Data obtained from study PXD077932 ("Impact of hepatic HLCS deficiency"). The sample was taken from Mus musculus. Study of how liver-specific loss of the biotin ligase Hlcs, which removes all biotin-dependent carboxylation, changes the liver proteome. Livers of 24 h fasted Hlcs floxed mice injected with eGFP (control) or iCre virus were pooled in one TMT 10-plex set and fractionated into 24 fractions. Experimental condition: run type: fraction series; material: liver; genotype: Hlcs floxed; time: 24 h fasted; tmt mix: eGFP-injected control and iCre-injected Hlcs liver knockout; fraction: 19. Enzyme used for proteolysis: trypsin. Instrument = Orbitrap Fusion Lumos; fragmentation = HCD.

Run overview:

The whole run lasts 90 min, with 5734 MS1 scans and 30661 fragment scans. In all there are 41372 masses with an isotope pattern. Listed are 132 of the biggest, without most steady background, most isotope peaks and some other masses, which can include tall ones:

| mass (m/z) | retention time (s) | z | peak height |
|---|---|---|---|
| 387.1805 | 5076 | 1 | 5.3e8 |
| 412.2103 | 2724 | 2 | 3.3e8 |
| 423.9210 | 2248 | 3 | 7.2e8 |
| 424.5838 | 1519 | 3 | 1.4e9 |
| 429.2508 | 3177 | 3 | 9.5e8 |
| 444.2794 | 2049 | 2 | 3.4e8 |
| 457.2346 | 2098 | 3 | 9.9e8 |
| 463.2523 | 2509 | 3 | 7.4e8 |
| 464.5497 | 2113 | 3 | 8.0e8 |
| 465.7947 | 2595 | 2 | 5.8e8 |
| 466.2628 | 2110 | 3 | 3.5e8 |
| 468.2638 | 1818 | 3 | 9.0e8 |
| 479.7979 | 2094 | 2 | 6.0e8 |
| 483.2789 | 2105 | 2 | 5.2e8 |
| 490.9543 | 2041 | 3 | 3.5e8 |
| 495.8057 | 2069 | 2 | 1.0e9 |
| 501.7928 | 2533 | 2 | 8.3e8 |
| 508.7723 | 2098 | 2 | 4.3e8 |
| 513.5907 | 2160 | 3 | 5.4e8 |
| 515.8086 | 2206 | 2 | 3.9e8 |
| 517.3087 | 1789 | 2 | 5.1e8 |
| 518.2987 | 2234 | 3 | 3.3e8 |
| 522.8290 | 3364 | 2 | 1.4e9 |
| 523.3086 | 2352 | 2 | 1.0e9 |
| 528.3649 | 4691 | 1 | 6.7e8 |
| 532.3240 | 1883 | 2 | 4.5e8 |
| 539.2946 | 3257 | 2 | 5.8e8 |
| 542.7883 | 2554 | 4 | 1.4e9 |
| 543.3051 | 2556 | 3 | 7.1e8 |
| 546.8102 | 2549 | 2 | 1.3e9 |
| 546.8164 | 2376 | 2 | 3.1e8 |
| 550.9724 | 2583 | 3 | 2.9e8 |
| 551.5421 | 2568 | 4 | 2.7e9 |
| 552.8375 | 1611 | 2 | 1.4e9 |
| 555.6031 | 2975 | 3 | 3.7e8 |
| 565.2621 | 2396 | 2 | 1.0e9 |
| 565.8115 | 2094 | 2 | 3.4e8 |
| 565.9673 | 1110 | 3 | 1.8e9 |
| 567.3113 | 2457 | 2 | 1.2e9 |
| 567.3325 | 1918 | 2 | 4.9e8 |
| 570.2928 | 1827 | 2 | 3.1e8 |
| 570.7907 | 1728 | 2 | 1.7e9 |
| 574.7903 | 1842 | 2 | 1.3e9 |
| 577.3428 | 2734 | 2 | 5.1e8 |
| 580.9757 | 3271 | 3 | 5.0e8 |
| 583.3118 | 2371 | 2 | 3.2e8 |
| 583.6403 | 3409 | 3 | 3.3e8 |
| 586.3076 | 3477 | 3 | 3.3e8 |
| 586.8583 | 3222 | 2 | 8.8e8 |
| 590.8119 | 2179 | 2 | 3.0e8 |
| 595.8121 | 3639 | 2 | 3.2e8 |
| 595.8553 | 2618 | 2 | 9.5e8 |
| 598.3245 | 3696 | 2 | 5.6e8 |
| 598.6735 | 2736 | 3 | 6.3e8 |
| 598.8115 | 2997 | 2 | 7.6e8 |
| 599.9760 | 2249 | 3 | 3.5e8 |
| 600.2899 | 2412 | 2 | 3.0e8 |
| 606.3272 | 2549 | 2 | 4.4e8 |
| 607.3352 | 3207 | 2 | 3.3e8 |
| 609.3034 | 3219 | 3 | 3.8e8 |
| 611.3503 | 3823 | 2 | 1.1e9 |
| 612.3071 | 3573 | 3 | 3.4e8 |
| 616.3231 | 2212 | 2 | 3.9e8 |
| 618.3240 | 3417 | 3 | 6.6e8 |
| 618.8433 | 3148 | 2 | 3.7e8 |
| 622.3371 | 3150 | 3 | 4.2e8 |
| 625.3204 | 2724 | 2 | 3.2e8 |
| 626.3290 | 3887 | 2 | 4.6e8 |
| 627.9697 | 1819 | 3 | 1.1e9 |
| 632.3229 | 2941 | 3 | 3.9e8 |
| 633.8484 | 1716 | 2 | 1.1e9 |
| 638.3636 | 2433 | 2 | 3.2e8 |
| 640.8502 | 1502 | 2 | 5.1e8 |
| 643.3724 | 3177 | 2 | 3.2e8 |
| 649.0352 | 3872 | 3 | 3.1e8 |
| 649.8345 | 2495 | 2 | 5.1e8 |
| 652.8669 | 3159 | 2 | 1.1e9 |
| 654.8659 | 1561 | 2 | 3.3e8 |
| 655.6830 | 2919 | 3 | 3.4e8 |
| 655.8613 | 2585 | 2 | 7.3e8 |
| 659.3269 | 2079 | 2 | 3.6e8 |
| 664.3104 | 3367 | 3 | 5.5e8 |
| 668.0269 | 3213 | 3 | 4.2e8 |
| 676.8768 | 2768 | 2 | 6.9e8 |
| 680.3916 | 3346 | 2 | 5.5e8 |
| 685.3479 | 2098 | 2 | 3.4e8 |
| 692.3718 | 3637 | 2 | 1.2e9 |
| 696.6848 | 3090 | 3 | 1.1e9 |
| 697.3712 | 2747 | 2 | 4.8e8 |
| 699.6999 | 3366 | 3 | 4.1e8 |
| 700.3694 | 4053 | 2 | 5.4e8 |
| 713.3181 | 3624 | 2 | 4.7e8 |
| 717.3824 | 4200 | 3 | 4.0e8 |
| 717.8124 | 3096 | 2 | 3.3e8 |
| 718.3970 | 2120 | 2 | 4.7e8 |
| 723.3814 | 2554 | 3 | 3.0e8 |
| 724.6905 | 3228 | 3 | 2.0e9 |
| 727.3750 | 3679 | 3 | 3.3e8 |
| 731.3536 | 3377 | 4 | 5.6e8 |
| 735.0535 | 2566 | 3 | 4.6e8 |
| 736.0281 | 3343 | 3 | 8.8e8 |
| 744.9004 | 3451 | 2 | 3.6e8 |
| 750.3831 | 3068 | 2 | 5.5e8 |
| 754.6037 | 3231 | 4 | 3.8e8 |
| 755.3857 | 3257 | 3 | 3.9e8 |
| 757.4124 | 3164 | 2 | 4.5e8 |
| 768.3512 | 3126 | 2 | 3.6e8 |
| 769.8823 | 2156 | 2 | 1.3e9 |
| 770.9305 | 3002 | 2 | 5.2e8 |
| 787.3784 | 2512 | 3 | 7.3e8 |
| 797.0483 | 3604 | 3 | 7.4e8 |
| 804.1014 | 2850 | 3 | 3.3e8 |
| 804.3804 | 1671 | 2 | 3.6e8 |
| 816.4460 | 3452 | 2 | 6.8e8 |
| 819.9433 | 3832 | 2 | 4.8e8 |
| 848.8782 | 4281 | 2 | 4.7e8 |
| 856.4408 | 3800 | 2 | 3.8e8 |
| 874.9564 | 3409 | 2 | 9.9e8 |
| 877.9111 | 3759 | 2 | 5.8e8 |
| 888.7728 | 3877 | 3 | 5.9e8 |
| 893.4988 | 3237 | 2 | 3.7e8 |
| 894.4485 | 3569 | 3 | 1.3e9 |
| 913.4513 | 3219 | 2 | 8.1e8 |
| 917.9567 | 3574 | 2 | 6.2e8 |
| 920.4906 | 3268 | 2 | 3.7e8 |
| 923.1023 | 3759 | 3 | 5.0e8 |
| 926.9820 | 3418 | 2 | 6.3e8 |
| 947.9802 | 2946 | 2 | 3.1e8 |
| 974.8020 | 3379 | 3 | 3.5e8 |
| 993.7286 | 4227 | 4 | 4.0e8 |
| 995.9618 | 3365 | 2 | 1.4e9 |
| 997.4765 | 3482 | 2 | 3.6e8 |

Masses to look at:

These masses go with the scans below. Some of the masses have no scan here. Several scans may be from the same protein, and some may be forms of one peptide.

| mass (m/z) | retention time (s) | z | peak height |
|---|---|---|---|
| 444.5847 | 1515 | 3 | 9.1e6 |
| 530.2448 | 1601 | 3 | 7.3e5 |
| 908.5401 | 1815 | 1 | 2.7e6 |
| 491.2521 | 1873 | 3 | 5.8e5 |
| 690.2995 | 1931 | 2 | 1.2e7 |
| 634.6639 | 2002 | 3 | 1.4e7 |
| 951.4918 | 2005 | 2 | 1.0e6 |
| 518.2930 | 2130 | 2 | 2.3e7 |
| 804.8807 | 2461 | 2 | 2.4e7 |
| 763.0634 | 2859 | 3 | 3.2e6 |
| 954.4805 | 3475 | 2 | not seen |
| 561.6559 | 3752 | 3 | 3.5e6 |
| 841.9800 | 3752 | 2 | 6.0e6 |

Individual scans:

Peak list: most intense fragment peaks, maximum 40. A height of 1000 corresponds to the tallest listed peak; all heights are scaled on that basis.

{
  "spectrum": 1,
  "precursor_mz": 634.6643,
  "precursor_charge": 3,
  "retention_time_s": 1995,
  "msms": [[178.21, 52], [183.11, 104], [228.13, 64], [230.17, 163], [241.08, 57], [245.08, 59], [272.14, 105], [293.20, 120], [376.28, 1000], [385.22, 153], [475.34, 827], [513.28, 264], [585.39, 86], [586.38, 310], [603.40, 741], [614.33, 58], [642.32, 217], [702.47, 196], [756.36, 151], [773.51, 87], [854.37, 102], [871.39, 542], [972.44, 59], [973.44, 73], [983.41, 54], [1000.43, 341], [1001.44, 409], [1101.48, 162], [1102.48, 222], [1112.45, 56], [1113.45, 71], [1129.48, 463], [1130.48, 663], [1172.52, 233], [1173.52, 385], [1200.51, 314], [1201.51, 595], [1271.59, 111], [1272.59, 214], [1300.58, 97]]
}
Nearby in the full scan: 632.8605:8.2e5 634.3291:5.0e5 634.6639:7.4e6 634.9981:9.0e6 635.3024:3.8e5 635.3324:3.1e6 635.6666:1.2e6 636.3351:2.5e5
Match: RDIQENDEEAVQVK[TMT6plex]
Reliability: almost certain
Fragment assignments: y1 (376.28), y2 (475.34), y3 (603.40), b7 (871.39), b9 (1129.48), b8 M+1 (1001.44), b8 (1000.43), b10 (1200.51), y3-17 (586.38), b4 (513.28), a10 (1172.52), a9 M+1 (1102.48), b5 (642.32), y4 (702.47), tag ion (230.17), a9 (1101.48), b3 (385.22), b6 (756.36), b2 (272.14), b7-17 (854.37), y5 (773.51), y3-18 (585.39), b9-17 M+1 (1113.45), VQ internal (228.13), DE internal (245.08), a8 (972.44), a5 (614.33), b9-17 (1112.45), b8-17 (983.41)

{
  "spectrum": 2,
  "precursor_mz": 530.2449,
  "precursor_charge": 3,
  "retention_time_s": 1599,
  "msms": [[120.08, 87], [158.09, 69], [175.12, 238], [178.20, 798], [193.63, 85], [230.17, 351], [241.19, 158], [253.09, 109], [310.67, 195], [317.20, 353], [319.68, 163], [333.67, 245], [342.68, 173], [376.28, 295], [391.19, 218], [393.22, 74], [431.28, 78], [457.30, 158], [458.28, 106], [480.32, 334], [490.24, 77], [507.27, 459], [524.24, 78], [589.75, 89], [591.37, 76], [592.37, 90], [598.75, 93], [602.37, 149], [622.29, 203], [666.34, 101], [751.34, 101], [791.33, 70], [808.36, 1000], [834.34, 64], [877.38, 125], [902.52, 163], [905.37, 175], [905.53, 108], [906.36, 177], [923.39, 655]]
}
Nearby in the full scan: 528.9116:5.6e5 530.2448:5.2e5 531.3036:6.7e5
Match: [TMT6plex]-SPDHN[Deamidated]GEDNFAR
Reliability: almost certain
Fragment assignments: y7 (808.36), y8 (923.39), y4 (507.27), b1 (317.20), tag ion (230.17), b4(2+) (333.67), y1 (175.12), b5(2+) (391.19), y5 (622.29), y8-17 (906.36), y8-18 (905.37), DH internal (253.09), b4 (666.34), y6 (751.34), b9(2+) (598.75), b9-18(2+) (589.75), immonium F (120.08), prec-18(3+) (524.24), y4-17 (490.24), y3 (393.22), y7-17 (791.33), y1-17 (158.09)

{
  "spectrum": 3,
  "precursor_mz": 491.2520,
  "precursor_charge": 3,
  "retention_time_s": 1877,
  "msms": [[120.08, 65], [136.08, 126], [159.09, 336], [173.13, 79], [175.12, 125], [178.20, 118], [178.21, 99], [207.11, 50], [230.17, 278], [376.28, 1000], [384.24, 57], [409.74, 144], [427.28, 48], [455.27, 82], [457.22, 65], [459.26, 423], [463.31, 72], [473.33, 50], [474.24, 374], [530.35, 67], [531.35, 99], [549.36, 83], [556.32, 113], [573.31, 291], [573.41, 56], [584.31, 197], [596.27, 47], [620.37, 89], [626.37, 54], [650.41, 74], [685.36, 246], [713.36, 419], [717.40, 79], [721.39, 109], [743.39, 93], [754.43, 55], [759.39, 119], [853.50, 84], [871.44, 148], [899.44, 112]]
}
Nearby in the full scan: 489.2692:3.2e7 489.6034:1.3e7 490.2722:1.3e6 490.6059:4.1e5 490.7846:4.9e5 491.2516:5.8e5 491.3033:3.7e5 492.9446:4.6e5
Match: RQVAEEWVNQGR
Reliability: almost certain
Fragment assignments: b6 (713.36), y4 (474.24), immonium W (159.09), y5 (573.31), a6 (685.36), b5 (584.31), a7 (871.44), y1 (175.12), y6 (759.39), a5 (556.32), b7 (899.44), b4 (455.27), y4-17 (457.22), b3 (384.24), a4 (427.28)

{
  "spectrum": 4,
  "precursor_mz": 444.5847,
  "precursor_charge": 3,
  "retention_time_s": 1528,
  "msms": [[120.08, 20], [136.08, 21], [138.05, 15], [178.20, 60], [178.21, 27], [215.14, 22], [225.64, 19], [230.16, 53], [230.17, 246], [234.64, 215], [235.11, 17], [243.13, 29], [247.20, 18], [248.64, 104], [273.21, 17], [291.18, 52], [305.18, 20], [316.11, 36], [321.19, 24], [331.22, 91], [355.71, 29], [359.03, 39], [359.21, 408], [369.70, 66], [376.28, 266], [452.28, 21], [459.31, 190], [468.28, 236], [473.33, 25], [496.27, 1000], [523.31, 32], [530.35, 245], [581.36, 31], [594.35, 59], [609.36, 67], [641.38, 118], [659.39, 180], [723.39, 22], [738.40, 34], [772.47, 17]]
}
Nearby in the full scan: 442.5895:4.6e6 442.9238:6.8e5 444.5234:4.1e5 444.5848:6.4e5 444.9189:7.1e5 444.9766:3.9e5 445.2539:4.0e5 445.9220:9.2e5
Match: [TMT6plex]-EHIEAM[Oxidation]K[TMT6plex]
Reliability: almost certain
Fragment assignments: b2 (496.27), b1 (359.21), y1 (376.28), tag ion (230.17), y3-64 (530.35), a2 (468.28), y2-64 (459.31), y4-64 (659.39), b2(2+) (248.64), a1 (331.22), b3 (609.36), b4(2+) (369.70), y3 (594.35), b4 (738.40), y2 (523.31), a3 (581.36), IE internal (243.13), IE-28 internal (215.14), y4 (723.39), b3(2+) (305.18), y5-64 (772.47)

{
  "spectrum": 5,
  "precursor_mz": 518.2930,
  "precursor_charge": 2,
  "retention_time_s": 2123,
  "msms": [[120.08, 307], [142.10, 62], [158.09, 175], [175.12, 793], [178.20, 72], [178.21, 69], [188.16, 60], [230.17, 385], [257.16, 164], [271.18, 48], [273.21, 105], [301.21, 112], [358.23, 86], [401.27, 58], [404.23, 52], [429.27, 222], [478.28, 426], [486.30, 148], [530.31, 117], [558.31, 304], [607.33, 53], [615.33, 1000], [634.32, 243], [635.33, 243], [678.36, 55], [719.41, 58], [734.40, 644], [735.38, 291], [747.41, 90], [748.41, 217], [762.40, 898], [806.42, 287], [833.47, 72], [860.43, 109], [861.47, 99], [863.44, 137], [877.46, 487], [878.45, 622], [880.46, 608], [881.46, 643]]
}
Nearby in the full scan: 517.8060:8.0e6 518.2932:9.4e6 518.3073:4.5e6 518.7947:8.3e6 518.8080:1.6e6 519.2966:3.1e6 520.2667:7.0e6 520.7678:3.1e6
Match: [TMT6plex]-AGAEGFVR
Reliability: almost certain
Fragment assignments: b5 (615.33), b6 (762.40), y1 (175.12), a6 (734.40), y4 (478.28), tag ion (230.17), immonium F (120.08), b4 (558.31), y7 (735.38), b3 (429.27), y1-17 (158.09), y2-17 (257.16), a4 (530.31), b1 (301.21), a1 (273.21), b7 (861.47), b2 (358.23), a7 (833.47), a3 (401.27), y6 (678.36), y3-17 (404.23)

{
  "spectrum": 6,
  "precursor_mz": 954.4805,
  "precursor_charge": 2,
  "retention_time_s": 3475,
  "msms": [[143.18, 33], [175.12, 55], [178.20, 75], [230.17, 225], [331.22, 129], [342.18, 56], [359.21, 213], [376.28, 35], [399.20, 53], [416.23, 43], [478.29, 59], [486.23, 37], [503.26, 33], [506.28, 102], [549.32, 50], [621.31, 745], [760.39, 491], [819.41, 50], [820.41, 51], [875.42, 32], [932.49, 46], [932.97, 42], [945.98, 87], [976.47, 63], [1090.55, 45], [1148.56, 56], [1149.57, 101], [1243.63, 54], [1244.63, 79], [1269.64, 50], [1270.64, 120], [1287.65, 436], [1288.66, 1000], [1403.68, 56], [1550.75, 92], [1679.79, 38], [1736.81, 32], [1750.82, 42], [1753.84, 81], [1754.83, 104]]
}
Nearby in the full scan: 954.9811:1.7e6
Match: [TMT6plex]-EFDPTITDGSLSGPSR
Reliability: almost certain
Fragment assignments: b3 (621.31), y8 (760.39), y13 (1287.65), tag ion (230.17), b1 (359.21), a1 (331.22), b2 (506.28), y10 (976.47), a2 (478.29), y3-17 (342.18), b8 (1148.56), y1 (175.12), y4-17 (399.20), b5 M+1 (820.41), b5 (819.41), y13-18 (1269.64), b6 (932.49), y4 (416.23), y5-17 (486.23), y5 (503.26), y9 (875.42)

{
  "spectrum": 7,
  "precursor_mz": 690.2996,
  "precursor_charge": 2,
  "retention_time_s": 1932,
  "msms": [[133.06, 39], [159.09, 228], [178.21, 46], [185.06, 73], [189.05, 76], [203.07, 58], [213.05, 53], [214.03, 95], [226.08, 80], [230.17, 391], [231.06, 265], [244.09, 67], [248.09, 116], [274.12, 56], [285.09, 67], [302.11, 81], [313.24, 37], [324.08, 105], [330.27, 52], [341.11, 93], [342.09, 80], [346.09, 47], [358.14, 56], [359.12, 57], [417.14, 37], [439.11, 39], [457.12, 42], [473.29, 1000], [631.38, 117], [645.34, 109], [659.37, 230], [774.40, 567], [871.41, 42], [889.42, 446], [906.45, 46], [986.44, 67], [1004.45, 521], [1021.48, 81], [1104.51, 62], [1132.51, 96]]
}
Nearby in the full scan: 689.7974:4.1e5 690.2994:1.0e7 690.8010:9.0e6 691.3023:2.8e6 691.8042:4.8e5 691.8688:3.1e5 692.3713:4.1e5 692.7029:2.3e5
Match: K[TMT6plex]DWDDDQND
Reliability: highly likely
Fragment assignments: b2 (473.29), b4 (774.40), b6 (1004.45), b5 (889.42), tag ion (230.17), y2-17 (231.06), b3 (659.37), immonium W (159.09), a3 (631.38), y2 (248.09), b7 (1132.51), DW internal (302.11), b6-18 (986.44), DQ internal (244.09), a7 (1104.51), y3-17 (359.12), DW-28 internal (274.12), y3-18 (358.14), a1 (330.27), DDD internal (346.09), b5-18 (871.41), DWD internal (417.14)

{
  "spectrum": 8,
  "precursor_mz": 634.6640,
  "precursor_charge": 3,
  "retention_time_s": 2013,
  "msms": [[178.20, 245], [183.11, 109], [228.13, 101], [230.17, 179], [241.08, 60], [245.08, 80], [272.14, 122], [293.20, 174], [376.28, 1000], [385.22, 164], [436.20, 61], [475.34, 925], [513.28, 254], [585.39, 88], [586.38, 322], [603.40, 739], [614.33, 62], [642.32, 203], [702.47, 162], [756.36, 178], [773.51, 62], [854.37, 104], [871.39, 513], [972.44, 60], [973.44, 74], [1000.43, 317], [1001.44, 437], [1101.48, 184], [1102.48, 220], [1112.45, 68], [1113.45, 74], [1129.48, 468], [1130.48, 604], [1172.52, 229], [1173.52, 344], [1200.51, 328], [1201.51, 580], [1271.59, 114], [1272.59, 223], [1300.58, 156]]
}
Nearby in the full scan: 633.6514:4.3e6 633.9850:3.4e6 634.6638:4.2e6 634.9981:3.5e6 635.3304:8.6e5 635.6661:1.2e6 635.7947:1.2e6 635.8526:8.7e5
The same precursor as scan 1 and at about the same time. Shared peaks include scan 1's b8, b9, b10, y1, y2, y3, y4 and y5.
Match: RDIQENDEEAVQVK[TMT6plex]
Reliability: almost certain
Fragment assignments: y1 (376.28), y2 (475.34), y3 (603.40), b9 M+1 (1130.48), b7 (871.39), b9 (1129.48), b10 (1200.51), y3-17 (586.38), b8 (1000.43), b4 (513.28), a10 (1172.52), a9 M+1 (1102.48), b5 (642.32), a9 (1101.48), tag ion (230.17), b6 (756.36), b3 (385.22), y4 (702.47), b2 (272.14), b7-17 (854.37), VQ internal (228.13), y3-18 (585.39), DE internal (245.08), b9-17 M+1 (1113.45), b9-17 (1112.45), y5 (773.51), a5 (614.33), b7(2+) (436.20), a8 (972.44)

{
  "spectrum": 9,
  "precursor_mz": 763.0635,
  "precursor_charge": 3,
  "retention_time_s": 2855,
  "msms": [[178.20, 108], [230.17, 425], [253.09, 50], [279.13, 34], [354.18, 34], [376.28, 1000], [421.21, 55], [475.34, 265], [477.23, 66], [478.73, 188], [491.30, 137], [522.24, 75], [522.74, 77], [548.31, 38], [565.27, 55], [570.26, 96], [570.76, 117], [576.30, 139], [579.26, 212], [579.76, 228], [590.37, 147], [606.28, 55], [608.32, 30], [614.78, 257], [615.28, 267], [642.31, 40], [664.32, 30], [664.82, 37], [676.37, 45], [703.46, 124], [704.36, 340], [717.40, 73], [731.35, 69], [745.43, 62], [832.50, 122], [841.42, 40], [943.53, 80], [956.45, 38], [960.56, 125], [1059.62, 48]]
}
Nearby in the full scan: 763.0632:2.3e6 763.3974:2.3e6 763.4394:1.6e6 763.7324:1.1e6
Match: [TMT6plex]-C[Carbamidomethyl]SVQHDSNAVQELDVK[TMT6plex]
Reliability: almost certain
Fragment assignments: y1 (376.28), tag ion (230.17), b4 (704.36), b9(2+) M+1 (615.28), y2 (475.34), b9(2+) (614.78), b8(2+) M+1 (579.76), b8(2+) (579.26), b6(2+) (478.73), y3 (590.37), b3 (576.30), y6 (960.56), y4 (703.46), y5 (832.50), b8-18(2+) M+1 (570.76), b8-18(2+) (570.26), y6-17 (943.53), b7(2+) M+1 (522.74), b7(2+) (522.24), b2 (477.23), b5(2+) (421.21), b9-17(2+) (606.28), HD internal (253.09), y7 (1059.62), a4 (676.37), b5 (841.42), b6 (956.45), a3 (548.31), b10(2+) M+1 (664.82), b10(2+) (664.32)

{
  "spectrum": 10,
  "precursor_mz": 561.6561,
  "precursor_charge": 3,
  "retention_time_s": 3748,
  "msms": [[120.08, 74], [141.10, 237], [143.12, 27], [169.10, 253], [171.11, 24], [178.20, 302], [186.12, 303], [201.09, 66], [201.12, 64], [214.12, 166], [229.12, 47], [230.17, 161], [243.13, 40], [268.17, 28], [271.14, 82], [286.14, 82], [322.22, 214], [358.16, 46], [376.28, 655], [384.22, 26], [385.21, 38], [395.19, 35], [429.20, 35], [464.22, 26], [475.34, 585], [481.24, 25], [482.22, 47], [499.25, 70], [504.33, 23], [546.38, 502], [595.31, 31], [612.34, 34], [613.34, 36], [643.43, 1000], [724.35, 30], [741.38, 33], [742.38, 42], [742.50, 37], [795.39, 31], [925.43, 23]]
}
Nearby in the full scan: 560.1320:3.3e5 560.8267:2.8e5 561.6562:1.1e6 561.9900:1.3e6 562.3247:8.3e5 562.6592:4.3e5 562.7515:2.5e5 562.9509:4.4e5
Match: NVGLDIEAEVPAVK[TMT6plex]
Reliability: almost certain
Fragment assignments: y4 (643.43), y1 (376.28), y2 (475.34), y3 (546.38), a2 (186.12), PA internal (169.10), PA-28 internal (141.10), y4(2+) (322.22), b2 (214.12), tag ion (230.17), GLD internal (286.14), b3 (271.14), b5 (499.25), EA internal (201.09), LD-28 internal (201.12), b5-17 (482.22), LD internal (229.12), DIE internal (358.16), IE internal (243.13), VGLD internal (385.21), y5 (742.50), DIEA internal (429.20), b6 (612.34), b7 (741.38), b8-17 (795.39), b6-17 (595.31), b7-17 (724.35), VPA internal (268.17), GL-28 internal (143.12), b4 (384.22), b5-18 (481.24), GL internal (171.11)

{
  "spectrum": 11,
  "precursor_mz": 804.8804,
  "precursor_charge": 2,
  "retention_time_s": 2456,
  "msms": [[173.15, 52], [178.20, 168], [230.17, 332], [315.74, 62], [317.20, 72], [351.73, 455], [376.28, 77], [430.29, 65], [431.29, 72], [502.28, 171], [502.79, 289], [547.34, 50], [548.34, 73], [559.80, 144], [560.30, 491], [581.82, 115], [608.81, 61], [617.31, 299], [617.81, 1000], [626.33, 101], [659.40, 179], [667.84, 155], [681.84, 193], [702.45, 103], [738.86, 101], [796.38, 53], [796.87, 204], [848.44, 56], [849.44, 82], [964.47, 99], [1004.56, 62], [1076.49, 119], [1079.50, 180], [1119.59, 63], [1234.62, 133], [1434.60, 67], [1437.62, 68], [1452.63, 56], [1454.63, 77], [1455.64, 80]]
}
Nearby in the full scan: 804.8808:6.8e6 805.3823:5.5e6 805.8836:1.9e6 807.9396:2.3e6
Match: [TMT6plex]-K[TMT6plex]DWDDDQND
Reliability: highly likely
Fragment assignments: tag ion (230.17), b6(2+) (617.31), b4(2+) (502.28), b5(2+) (559.80), b2 (702.45), b6-17(2+) (608.81), prec-17(2+) (796.38)

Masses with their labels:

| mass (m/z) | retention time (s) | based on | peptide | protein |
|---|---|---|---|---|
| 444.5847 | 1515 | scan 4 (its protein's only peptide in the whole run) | [TMT6plex]-EHIEAM[Oxidation]K[TMT6plex] | Pcmtd1 (rests on one peptide) |
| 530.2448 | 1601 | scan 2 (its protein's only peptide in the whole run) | [TMT6plex]-SPDHN[Deamidated]GEDNFAR | Ptpn12 (rests on one peptide) |
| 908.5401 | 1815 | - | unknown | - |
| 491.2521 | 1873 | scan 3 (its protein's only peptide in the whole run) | RQVAEEWVNQGR | Npl (rests on one peptide) |
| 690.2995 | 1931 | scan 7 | K[TMT6plex]DWDDDQND | Cct8 |
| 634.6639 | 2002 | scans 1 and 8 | RDIQENDEEAVQVK[TMT6plex] | Psmd11 |
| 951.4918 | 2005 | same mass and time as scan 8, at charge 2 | RDIQENDEEAVQVK[TMT6plex] | Psmd11 |
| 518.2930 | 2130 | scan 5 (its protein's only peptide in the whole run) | [TMT6plex]-AGAEGFVR | Htatip2 (rests on one peptide) |
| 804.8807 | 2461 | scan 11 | [TMT6plex]-K[TMT6plex]DWDDDQND | Cct8 |
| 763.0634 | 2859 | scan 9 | [TMT6plex]-C[Carbamidomethyl]SVQHDSNAVQELDVK[TMT6plex] | Ig-like domain-containing protein (Q9DCD9) |
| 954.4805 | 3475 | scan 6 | [TMT6plex]-EFDPTITDGSLSGPSR | Cald1 |
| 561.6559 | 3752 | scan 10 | NVGLDIEAEVPAVK[TMT6plex] | Cct8 |
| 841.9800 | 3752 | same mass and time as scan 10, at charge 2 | NVGLDIEAEVPAVK[TMT6plex] | Cct8 |

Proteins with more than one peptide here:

- Scans 7, 10 and 11: 2 peptides of T-complex protein 1 subunit theta (Cct8, P42932). These scans cover residues 477-490 and 540-548 of its 548 residues.